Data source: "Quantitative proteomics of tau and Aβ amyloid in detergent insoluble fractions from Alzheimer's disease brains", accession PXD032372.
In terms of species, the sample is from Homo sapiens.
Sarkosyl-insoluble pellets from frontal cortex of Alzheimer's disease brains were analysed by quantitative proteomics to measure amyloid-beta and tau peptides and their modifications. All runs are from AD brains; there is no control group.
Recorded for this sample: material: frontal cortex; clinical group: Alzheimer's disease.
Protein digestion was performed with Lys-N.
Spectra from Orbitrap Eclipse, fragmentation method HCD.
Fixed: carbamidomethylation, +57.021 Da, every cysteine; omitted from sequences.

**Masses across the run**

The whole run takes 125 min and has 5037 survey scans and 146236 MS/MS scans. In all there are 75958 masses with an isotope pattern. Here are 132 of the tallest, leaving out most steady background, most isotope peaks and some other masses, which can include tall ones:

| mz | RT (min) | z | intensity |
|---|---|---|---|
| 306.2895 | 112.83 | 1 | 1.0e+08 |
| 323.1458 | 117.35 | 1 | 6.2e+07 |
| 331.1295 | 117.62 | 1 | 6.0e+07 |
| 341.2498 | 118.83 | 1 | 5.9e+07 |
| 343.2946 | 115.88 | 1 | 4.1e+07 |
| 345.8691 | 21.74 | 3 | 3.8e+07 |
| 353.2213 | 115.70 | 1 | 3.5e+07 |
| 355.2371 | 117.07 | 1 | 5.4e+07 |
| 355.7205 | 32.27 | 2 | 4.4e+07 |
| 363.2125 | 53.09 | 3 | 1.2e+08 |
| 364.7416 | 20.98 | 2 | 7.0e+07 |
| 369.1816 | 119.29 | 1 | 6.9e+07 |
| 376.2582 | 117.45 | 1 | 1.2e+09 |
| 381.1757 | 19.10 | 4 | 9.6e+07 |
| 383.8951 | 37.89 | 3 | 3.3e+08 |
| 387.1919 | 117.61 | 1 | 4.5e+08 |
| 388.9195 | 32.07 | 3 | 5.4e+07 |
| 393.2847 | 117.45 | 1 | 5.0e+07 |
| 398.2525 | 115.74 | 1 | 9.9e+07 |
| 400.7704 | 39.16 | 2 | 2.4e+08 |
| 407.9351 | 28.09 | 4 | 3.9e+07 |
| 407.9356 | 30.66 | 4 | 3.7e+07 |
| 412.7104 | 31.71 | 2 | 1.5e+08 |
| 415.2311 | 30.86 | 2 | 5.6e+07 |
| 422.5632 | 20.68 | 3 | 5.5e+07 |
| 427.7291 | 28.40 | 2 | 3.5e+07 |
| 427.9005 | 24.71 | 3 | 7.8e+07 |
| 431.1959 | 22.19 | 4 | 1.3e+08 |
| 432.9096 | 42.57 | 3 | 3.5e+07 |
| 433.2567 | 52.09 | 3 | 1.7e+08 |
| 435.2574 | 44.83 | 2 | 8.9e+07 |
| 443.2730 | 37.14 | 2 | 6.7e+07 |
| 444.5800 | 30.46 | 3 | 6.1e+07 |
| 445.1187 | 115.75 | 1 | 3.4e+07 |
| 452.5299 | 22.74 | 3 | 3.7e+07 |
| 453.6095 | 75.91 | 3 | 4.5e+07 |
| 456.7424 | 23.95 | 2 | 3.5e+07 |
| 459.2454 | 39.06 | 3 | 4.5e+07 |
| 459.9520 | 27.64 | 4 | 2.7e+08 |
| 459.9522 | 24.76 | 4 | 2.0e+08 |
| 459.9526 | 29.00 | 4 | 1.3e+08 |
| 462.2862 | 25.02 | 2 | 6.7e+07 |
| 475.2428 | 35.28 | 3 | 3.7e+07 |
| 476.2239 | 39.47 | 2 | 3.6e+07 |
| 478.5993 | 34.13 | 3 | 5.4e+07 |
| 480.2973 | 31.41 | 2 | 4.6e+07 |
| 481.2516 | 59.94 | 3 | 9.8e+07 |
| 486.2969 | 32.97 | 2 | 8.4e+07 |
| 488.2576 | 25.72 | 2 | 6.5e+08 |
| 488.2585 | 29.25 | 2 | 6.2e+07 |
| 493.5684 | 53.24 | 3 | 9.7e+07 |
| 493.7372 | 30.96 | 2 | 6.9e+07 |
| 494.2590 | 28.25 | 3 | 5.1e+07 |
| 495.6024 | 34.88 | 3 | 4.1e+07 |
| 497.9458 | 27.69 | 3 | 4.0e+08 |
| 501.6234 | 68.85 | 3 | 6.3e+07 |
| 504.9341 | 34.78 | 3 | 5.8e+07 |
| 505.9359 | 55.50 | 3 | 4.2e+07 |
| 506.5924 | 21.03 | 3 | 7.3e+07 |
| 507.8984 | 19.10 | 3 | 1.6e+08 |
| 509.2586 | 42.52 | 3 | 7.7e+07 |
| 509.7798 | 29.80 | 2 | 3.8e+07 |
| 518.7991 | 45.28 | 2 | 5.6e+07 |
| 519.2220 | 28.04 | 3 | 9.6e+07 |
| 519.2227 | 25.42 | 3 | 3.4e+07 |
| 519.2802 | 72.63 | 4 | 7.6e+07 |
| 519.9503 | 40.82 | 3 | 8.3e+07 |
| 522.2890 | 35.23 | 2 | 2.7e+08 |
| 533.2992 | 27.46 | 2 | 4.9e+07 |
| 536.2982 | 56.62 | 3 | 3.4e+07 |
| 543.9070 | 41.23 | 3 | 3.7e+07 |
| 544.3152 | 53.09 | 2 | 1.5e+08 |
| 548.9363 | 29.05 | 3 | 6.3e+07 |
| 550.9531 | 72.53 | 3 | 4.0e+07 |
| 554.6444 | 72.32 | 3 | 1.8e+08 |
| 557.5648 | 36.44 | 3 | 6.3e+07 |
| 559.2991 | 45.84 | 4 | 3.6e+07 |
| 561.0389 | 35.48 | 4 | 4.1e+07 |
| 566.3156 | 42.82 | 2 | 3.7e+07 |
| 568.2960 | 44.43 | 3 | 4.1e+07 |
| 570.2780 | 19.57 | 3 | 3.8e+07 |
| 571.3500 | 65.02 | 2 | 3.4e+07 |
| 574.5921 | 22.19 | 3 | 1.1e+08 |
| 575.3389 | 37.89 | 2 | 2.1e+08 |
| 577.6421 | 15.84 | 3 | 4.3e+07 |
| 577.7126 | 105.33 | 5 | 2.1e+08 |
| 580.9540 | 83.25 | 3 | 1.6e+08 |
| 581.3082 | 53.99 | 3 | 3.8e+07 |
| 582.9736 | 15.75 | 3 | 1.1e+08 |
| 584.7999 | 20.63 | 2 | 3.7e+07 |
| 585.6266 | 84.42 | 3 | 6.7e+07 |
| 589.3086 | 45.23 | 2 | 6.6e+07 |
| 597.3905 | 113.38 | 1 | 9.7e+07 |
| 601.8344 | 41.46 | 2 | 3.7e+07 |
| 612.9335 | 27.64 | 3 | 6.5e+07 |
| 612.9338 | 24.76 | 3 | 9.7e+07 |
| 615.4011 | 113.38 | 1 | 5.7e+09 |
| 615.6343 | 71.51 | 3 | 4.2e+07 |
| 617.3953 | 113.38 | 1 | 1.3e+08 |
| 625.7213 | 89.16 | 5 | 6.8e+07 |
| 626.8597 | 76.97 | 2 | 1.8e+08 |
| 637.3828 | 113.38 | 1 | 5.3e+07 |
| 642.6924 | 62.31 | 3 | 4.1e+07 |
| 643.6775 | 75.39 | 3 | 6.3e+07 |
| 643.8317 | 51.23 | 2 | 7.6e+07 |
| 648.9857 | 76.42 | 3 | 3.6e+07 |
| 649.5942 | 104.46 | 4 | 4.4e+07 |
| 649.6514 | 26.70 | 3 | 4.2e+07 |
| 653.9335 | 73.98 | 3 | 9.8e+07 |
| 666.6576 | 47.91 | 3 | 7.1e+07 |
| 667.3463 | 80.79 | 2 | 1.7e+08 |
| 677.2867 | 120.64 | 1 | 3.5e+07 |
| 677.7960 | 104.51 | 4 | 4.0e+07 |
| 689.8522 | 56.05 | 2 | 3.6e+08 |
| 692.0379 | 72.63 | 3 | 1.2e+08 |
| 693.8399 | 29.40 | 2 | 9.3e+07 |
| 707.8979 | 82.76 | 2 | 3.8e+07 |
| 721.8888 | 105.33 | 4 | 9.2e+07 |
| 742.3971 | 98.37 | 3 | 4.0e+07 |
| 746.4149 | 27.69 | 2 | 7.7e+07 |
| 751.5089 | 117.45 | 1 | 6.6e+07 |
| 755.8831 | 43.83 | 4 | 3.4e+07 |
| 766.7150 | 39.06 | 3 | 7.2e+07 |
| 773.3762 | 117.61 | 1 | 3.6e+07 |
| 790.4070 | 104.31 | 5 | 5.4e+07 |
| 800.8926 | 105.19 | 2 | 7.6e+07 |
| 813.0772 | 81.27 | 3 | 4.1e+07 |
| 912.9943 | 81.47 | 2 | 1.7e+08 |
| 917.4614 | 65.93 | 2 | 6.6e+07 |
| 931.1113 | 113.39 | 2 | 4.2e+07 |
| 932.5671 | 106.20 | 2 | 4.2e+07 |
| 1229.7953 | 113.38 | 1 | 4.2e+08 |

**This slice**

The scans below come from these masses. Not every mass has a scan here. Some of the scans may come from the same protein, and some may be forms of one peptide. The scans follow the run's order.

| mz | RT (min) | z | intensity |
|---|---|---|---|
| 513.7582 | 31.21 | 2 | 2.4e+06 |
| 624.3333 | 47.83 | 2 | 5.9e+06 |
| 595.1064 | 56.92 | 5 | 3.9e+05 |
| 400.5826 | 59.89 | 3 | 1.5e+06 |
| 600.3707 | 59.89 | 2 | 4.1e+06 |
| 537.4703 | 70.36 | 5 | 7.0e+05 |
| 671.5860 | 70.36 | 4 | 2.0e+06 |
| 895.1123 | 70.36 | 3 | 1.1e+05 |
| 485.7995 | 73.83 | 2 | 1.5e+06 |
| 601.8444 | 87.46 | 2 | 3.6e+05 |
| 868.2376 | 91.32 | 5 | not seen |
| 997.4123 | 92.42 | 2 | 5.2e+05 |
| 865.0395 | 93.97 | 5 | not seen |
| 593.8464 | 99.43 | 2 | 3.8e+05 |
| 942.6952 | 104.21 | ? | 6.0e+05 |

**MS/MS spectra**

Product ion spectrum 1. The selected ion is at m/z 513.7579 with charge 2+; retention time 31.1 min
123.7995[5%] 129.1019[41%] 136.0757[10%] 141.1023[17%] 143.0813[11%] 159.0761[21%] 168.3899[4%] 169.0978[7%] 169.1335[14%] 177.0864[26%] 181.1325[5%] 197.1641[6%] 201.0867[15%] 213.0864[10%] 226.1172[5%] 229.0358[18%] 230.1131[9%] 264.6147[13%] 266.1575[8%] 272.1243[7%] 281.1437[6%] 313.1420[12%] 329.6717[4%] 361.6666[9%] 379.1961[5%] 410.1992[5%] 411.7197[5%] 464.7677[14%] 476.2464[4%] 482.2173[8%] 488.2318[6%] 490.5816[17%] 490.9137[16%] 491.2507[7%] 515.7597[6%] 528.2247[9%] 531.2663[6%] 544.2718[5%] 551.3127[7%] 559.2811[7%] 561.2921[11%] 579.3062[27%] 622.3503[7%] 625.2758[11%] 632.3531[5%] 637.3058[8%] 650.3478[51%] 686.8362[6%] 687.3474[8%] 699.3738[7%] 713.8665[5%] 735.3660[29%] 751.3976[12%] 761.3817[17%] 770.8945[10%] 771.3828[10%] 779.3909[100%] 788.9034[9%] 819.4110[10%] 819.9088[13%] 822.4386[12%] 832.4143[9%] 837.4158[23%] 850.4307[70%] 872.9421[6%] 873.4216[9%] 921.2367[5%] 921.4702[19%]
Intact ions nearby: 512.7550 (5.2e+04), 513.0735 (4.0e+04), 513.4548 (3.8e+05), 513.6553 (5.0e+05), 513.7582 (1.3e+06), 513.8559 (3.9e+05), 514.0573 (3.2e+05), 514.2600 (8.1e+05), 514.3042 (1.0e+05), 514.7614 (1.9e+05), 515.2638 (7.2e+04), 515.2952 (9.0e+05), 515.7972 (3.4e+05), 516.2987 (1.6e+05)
Assigned peaks: 177.0864 -> y2 +AS, 561.2921 -> y6, 379.1961 -> b3 +KYS, 579.3062 -> b5 +SL, 650.3478 -> b6 +A, 779.3909 -> b7 +E, 850.4307 -> b8 +A, 921.4702 -> b9 +A, 159.0761 -> y2-H2O, 230.1131 -> y3-H2O, 761.3817 -> b7-H2O, 832.4143 -> b8-H2O, 622.3503 -> a6, 751.3976 -> a7, 822.4386 -> a8, 143.0813 -> int. AA, 201.0867 -> int. AE, 272.1243 -> int. AEA, 136.0757 -> immonium Y
Candidate sequences:
* KYSSLAEAAS, confident, 99%
From: Carbonic anhydrase 1 (CA1, P00915)

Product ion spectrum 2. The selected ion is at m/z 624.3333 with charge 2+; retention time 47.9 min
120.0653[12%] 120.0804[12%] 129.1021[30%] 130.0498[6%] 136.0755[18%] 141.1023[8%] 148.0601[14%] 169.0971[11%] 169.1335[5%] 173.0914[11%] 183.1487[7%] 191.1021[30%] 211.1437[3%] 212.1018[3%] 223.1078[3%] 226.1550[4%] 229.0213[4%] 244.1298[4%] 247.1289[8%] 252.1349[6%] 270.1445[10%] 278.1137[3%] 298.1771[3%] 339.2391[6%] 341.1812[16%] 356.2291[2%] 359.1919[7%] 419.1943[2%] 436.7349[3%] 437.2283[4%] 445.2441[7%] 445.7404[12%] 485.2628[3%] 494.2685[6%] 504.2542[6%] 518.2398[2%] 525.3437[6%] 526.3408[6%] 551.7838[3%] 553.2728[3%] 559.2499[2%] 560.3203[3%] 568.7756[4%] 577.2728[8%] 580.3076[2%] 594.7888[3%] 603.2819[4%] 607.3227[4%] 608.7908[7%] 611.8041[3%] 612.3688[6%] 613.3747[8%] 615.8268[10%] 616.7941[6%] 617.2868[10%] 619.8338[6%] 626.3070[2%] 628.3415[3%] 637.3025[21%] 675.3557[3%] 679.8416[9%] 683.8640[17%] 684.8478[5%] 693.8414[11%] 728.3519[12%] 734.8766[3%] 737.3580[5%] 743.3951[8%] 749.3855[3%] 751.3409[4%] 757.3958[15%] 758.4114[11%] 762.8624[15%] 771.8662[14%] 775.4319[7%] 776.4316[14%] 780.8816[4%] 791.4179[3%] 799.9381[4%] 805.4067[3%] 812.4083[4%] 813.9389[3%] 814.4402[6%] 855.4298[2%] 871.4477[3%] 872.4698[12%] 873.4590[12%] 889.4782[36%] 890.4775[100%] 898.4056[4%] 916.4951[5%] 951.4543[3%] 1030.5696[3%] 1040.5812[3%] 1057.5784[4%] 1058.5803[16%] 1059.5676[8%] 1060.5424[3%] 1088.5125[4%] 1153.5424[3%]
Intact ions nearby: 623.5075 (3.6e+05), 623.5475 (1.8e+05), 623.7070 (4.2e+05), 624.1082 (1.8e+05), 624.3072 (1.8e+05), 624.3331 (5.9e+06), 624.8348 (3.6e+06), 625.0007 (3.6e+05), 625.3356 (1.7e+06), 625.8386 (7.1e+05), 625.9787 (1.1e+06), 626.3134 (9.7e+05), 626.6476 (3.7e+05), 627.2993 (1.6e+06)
Assigned peaks: 191.1021 -> y2 +TA, 359.1919 -> y4 +PA, 226.1550 -> b2 +KP, 339.2391 -> b3 +I, 525.3437 -> b5 +SV, 612.3688 -> b6 +S, 775.4319 -> b7 +Y, 889.4782 -> b8 +N, 445.2441 -> b8++, 1057.5784 -> b10 +PA, 173.0914 -> y2-H2O, 244.1298 -> y3-H2O, 341.1812 -> y4-H2O, 298.1771 -> b6-NH3++, 758.4114 -> b7-NH3, 436.7349 -> b8-NH3++, 485.2628 -> b9-NH3++, 615.8268 -> p-NH3++, 252.1349 -> int. PAT-H2O, 270.1445 -> int. PAT, 136.0755 -> immonium Y
Candidate sequences:
* KPISVSYNPATA, confident, 99%
From: Carbonic anhydrase 1 (CA1, P00915)

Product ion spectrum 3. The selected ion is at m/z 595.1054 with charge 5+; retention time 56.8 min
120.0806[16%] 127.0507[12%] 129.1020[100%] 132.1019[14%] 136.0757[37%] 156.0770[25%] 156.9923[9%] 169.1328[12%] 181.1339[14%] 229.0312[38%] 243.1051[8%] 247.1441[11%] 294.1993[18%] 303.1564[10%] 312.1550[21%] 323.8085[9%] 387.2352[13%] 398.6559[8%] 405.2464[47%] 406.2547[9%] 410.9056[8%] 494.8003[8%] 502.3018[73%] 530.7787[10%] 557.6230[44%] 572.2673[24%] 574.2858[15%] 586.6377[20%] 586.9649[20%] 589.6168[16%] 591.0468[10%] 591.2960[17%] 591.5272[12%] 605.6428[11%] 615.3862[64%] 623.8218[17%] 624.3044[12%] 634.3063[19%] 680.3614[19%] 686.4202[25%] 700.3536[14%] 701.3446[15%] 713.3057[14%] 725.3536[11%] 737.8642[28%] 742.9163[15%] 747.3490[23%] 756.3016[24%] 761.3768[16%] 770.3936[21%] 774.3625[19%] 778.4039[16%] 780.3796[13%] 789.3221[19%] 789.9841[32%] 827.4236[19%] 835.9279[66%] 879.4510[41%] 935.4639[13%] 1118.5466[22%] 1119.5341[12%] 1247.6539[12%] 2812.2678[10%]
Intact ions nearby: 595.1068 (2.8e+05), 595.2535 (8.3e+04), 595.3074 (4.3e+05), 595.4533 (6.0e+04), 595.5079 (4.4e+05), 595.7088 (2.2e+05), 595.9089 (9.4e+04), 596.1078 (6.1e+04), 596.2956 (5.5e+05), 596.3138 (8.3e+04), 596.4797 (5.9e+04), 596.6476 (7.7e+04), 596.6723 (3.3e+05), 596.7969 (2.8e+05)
Assigned peaks: 132.1019 -> y1 +L, 572.2673 -> y5, 700.3536 -> y6 +K, 1118.5466 -> y10, 623.8218 -> y11++ +K, 680.3614 -> y12++ +I, 737.8642 -> y13++ +D, 835.9279 -> y15++ +PV, 557.6230 -> y15+++, 879.4510 -> y16++ +S, 586.6377 -> y16+++, 405.2464 -> b3 +KLY, 502.3018 -> b4 +P, 615.3862 -> b5 +I, 686.4202 -> b6 +A, 778.4039 -> y14-H2O++, 827.4236 -> y15-NH3++, 387.2352 -> b3-H2O, 312.1550 -> int. PVD, 136.0757 -> immonium Y
Candidate sequences:
* KLYPIAN[Deamidated]GNNQSPVDIKTSETKHDTSL, possible, 55%
* KLYPIANGNN[Deamidated]QSPVDIKTSETKHDTSL, unlikely, 15%
* KLYPIANGN[Deamidated]NQSPVDIKTSETKHDTSL, unlikely, 15%
From: Carbonic anhydrase 1 (CA1, P00915)

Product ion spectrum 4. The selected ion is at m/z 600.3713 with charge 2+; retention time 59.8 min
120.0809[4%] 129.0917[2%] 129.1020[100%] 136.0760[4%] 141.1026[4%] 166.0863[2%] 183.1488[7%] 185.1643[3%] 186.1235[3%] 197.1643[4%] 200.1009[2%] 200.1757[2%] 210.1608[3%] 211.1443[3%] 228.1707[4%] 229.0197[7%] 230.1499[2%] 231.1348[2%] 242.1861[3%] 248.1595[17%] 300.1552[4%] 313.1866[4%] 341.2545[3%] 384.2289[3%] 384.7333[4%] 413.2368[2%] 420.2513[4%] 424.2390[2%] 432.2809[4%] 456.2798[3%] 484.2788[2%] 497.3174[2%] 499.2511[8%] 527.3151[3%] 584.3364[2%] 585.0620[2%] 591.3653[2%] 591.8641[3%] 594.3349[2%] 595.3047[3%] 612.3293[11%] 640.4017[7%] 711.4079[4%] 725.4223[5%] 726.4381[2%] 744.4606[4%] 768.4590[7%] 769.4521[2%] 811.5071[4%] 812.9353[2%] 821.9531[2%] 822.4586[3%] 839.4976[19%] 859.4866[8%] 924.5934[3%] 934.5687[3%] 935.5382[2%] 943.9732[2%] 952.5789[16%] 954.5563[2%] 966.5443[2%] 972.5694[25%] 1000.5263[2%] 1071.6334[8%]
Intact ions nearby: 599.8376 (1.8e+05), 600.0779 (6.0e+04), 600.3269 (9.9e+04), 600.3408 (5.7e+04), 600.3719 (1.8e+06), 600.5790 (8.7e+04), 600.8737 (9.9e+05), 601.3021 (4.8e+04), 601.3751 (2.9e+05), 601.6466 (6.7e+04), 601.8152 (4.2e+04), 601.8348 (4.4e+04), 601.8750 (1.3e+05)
Assigned peaks: 248.1595 -> y2 +KT, 432.2809 -> y4 +AI, 744.4606 -> y7 +ALQ, 859.4866 -> y8 +D, 972.5694 -> y9 +L, 1071.6334 -> y10 +V, 228.1707 -> b2 +KV, 341.2545 -> b3 +L, 456.2798 -> b4 +D, 527.3151 -> b5 +A, 640.4017 -> b6 +L, 768.4590 -> b7 +Q, 384.7333 -> b7++, 839.4976 -> b8 +A, 420.2513 -> b8++, 952.5789 -> b9 +I, 230.1499 -> y2-H2O, 231.1348 -> y2-NH3, 954.5563 -> y9-H2O, 210.1608 -> b2-H2O, 211.1443 -> b2-NH3, 934.5687 -> b9-H2O, 200.1757 -> a2, 811.5071 -> a8, 591.3653 -> p-H2O++, 200.1009 -> int. QA, 242.1861 -> int. IK, 300.1552 -> int. LDA, 313.1866 -> int. ALQ, 413.2368 -> int. LDAL, 591.8641 -> p-H2O++ M+1
Candidate sequences:
* KVLDALQAIKT, confident, 99%
From: Carbonic anhydrase 1 (CA1, P00915)

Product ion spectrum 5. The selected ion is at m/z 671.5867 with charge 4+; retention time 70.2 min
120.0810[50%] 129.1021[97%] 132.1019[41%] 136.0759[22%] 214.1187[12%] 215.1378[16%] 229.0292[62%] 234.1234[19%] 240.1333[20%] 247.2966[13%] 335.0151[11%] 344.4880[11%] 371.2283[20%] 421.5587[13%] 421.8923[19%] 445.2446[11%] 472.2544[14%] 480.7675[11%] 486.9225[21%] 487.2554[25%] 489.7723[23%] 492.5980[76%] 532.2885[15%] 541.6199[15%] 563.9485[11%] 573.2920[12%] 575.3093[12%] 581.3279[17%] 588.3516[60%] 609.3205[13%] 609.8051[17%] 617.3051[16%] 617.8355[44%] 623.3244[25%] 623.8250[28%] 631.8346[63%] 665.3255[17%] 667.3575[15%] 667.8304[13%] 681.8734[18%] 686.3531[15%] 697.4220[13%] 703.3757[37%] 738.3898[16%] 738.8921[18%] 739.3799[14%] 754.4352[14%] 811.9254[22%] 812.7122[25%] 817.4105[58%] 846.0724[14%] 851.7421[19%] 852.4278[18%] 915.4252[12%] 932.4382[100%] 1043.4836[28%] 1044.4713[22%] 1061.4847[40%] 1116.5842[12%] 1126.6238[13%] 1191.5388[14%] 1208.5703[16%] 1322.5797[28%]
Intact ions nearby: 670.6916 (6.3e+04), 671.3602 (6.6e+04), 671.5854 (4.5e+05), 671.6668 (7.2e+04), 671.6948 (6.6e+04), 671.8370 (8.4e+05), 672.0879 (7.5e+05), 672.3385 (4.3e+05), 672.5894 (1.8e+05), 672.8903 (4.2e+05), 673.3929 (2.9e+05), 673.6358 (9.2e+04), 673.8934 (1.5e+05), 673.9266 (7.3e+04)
Assigned peaks: 132.1019 -> y1 +L, 588.3516 -> y5, 703.3757 -> y6 +D, 817.4105 -> y7 +N, 932.4382 -> y8 +D, 1061.4847 -> y9 +E, 1208.5703 -> y10 +F, 1322.5797 -> y11 +N, 1043.4836 -> y18++, 852.4278 -> y22+++, 371.2283 -> b3 +KEI, 697.4220 -> b6 +INV, 754.4352 -> b7 +G, 489.7723 -> b9++ +HS, 631.8346 -> b11++ +FH, 421.5587 -> b11+++, 738.3898 -> b13++ +VN, 492.5980 -> b13+++, 811.9254 -> b14++ +F, 541.6199 -> b14+++, 686.3531 -> y6-NH3, 915.4252 -> y8-NH3, 1044.4713 -> y9-NH3, 1191.5388 -> y10-NH3, 240.1333 -> b2-H2O, 581.3279 -> b5-NH3, 480.7675 -> b9-H2O++, 623.3244 -> b11-NH3++, 214.1187 -> int. NV, 120.0810 -> immonium F, 421.8923 -> b11+++ M+1, 623.8250 -> b11-NH3++ M+1, 738.8921 -> b13++ M+1
Candidate sequences:
* KEIINVGHSFHVNFEDNDNRSVL, confident, 99%
From: Carbonic anhydrase 1 (CA1, P00915)

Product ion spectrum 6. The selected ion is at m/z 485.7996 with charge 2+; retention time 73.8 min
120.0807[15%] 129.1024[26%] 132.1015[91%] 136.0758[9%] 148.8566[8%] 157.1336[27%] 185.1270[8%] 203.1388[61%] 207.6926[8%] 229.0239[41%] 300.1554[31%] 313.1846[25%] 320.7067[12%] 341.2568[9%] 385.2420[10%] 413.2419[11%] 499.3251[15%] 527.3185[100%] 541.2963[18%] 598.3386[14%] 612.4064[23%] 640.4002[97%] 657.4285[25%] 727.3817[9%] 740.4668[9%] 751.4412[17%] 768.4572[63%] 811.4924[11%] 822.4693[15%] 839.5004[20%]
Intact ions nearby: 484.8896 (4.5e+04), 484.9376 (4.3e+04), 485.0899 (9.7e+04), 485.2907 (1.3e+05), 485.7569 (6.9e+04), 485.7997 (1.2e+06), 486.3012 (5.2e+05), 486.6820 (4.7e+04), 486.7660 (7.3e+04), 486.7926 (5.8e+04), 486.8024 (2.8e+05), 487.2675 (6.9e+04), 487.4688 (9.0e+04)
Relative to scan 4, this peptide measures about 229.14 Da lighter. Shared peaks include that scan's b3, b5, b6, b7 and b8. Shifted by that mass: that scan's y4 to 203.1388 (y2 here).
Assigned peaks: 132.1015 -> y1 +I, 203.1388 -> y2 +A, 341.2568 -> b3 +KVL, 527.3185 -> b5 +DA, 640.4002 -> b6 +L, 320.7067 -> b6++, 768.4572 -> b7 +Q, 839.5004 -> b8 +A, 185.1270 -> y2-H2O, 313.1846 -> y3-H2O, 751.4412 -> b7-NH3, 822.4693 -> b8-NH3, 499.3251 -> a5, 612.4064 -> a6, 740.4668 -> a7, 300.1554 -> int. LDA, 413.2419 -> int. LDAL
Candidate sequences:
* KVLDALQAI, confident, 99%
From: Carbonic anhydrase 1 (CA1, P00915)

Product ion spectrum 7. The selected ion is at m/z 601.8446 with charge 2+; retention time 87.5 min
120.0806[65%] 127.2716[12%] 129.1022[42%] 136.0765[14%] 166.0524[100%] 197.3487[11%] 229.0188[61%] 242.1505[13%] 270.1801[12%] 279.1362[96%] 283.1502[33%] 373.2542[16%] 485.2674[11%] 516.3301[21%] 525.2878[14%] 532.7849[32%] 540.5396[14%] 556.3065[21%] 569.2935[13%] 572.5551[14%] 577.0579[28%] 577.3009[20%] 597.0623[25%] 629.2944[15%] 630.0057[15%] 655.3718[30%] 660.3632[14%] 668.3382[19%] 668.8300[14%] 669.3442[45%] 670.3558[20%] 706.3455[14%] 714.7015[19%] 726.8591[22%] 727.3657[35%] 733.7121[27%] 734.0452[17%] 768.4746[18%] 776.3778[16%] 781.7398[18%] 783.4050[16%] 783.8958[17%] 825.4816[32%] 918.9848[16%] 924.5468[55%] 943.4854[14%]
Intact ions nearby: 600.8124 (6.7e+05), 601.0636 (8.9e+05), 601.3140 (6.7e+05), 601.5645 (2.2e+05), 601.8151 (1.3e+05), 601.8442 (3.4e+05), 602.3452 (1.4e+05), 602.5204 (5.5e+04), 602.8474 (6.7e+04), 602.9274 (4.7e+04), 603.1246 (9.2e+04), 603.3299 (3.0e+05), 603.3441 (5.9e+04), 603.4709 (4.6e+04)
Assigned peaks: 166.0524 -> y1 +M[Oxidation], 279.1362 -> y2 +L, 485.2674 -> b5, 556.3065 -> b6 +A, 655.3718 -> b7 +V, 825.4816 -> b9 +IG, 924.5468 -> b10 +V, 242.1505 -> int. GLA, 270.1801 -> int. VIG
Candidate sequences:
* KADGLAVIGVLM[Oxidation], confident, 99%
From: Carbonic anhydrase 1 (CA1, P00915)

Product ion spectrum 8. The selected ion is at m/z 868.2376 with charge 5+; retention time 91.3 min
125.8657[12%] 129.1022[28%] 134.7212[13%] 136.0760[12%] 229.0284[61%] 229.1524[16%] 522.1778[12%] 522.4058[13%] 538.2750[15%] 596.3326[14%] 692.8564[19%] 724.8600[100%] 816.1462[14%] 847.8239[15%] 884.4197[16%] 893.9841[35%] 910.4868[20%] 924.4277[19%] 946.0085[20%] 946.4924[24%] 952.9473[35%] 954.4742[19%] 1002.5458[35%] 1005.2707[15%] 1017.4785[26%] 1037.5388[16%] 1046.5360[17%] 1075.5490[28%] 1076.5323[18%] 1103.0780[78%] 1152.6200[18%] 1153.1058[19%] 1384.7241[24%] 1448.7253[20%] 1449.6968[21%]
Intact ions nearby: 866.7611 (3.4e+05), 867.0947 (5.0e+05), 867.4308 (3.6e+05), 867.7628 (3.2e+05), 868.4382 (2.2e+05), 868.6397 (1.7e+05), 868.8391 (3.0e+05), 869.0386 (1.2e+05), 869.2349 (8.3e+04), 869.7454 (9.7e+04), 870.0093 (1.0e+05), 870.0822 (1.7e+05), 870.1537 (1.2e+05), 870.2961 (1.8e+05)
Assigned peaks: 229.1524 -> y2 +PL, 1448.7253 -> y12, 724.8600 -> y12++, 924.4277 -> y16++, 952.9473 -> y17++ +G, 1017.4785 -> y18++ +E, 538.2750 -> b10++, 946.0085 -> b17++, 1002.5458 -> b18++ +L, 1103.0780 -> b20++ +SN, 1152.6200 -> b21++ +V, 692.8564 -> y12-CH4SO++, 1037.5388 -> b19-NH3++
Candidate sequences:
* KESISVSSEQLAQFRSLLSNVEGDNAVPM[Oxidation]QHNNRPTQPL, possible, 60%
From: Carbonic anhydrase 1 (CA1, P00915), if the peptide is right

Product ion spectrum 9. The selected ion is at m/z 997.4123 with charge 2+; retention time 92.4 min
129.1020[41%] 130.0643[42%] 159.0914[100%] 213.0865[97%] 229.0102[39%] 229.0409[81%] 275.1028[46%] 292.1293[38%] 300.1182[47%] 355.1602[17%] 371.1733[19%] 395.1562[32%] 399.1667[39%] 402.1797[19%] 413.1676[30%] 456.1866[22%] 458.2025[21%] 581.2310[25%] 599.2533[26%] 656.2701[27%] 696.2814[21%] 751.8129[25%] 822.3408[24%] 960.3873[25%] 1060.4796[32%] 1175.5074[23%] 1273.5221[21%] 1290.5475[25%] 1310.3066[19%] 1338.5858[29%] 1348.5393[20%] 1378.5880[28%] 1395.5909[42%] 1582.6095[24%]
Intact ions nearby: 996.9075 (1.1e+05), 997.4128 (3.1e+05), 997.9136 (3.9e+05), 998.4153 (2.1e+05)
Assigned peaks: 292.1293 -> y2 +WS, 1060.4796 -> y9, 1175.5074 -> y10 +D, 1338.5858 -> y11 +Y, 1395.5909 -> y12 +G, 413.1676 -> b4, 599.2533 -> b5 +W, 656.2701 -> b6 +G, 1348.5393 -> b12, 402.1797 -> y3-H2O, 1378.5880 -> y12-NH3, 395.1562 -> b4-H2O, 581.2310 -> b5-H2O, 1273.5221 -> b11-H2O, 399.1667 -> int. PDW, 159.0914 -> immonium W
Candidate sequences:
* [Acetyl]-ASPDWGYDDKNGPEQWS, probable, 90%
From: Carbonic anhydrase 1 (CA1, P00915)

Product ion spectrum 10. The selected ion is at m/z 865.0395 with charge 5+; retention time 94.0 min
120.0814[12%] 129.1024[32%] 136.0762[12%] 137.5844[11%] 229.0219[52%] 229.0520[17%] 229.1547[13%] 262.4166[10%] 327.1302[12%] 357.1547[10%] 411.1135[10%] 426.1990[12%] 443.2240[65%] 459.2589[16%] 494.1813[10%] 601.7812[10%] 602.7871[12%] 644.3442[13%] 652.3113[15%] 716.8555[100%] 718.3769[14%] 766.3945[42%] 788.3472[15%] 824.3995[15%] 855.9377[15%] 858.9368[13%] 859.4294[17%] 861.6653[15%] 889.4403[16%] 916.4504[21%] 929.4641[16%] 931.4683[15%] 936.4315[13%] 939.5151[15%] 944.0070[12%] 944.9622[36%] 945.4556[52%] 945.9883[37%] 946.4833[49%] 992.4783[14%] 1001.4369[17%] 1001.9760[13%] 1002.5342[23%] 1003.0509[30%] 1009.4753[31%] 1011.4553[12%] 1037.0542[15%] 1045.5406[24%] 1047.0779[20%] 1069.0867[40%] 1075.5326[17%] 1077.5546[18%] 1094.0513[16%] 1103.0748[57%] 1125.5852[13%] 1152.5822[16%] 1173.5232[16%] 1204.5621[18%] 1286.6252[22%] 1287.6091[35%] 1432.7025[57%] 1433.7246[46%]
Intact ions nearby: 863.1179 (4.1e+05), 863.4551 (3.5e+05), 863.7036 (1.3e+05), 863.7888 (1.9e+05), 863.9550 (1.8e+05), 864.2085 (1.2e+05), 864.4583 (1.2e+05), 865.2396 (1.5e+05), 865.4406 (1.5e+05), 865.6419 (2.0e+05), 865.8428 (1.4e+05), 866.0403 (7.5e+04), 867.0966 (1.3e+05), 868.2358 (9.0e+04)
Assigned peaks: 229.1547 -> y2 +PL, 939.5151 -> y8, 1432.7025 -> y12, 716.8555 -> y12++, 766.3945 -> y13++ +V, 858.9368 -> y15++ +NA, 916.4504 -> y16++ +D, 944.9622 -> y17++ +G, 1009.4753 -> y18++ +E, 1125.5852 -> y30+++, 1075.5326 -> b10, 889.4403 -> b16++, 945.9883 -> b17++ +L, 1002.5342 -> b18++ +L, 1103.0748 -> b20++ +SN, 936.4315 -> y17-NH3++, 929.4641 -> b9-H2O, 1037.0542 -> b19-H2O++, 120.0814 -> immonium F, 945.4556 -> y17++ M+1, 946.4833 -> b17++ M+1
Candidate sequences:
* KESISVSSEQLAQFRSLLSNVEGDNAVPMQHNNRPTQPL, probable, 90%
From: Carbonic anhydrase 1 (CA1, P00915)

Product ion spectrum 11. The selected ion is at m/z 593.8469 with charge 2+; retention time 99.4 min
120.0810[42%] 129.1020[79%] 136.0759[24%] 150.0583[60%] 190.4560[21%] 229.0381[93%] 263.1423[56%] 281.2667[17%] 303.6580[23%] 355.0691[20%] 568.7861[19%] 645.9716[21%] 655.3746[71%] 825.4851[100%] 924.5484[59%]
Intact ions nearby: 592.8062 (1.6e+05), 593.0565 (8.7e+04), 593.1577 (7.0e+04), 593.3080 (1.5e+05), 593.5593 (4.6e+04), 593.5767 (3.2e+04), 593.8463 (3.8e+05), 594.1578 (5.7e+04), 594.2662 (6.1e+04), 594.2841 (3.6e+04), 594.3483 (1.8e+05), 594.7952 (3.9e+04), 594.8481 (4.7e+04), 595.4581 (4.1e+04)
Against scan 7, this peptide measures about 16.00 Da lighter. Shared peaks include that scan's b7, b9 and b10. Moved by the same mass: that scan's y1 to 150.0583, y2 to 263.1423.
Assigned peaks: 150.0583 -> y1 +M, 263.1423 -> y2 +L, 655.3746 -> b7, 825.4851 -> b9 +IG, 924.5484 -> b10 +V
Candidate sequences:
* KADGLAVIGVLM, probable, 90%
From: Carbonic anhydrase 1 (CA1, P00915)

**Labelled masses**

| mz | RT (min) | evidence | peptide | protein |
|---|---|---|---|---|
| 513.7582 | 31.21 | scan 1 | KYSSLAEAAS | CA1 |
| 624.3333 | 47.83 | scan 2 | KPISVSYNPATA | CA1 |
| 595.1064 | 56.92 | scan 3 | KLYPIAN[Deamidated]GNNQSPVDIKTSETKHDTSL (uncertain) | CA1 |
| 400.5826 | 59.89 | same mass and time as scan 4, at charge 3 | KVLDALQAIKT | CA1 |
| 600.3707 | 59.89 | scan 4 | KVLDALQAIKT | CA1 |
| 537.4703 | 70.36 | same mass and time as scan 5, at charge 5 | KEIINVGHSFHVNFEDNDNRSVL | CA1 |
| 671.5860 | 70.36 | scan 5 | KEIINVGHSFHVNFEDNDNRSVL | CA1 |
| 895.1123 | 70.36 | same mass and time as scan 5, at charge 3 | KEIINVGHSFHVNFEDNDNRSVL | CA1 |
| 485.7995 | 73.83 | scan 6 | KVLDALQAI | CA1 |
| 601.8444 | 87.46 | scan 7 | KADGLAVIGVLM[Oxidation] | CA1 |
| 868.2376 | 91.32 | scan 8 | KESISVSSEQLAQFRSLLSNVEGDNAVPM[Oxidation]QHNNRPTQPL (uncertain) | CA1, if the peptide is right |
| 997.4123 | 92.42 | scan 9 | [Acetyl]-ASPDWGYDDKNGPEQWS | CA1 |
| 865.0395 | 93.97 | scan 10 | KESISVSSEQLAQFRSLLSNVEGDNAVPMQHNNRPTQPL | CA1 |
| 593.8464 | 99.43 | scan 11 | KADGLAVIGVLM | CA1 |
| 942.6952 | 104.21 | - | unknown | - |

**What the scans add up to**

- Scans 1, 2, 3, 4, 5, 6, 7, 9, 10 and 11: 9 peptides of Carbonic anhydrase 1 (CA1, P00915). These scans cover residues 2-80, 128-149, 160-170 and 214-252 of its 261 residues. Scan 8 may belong here too.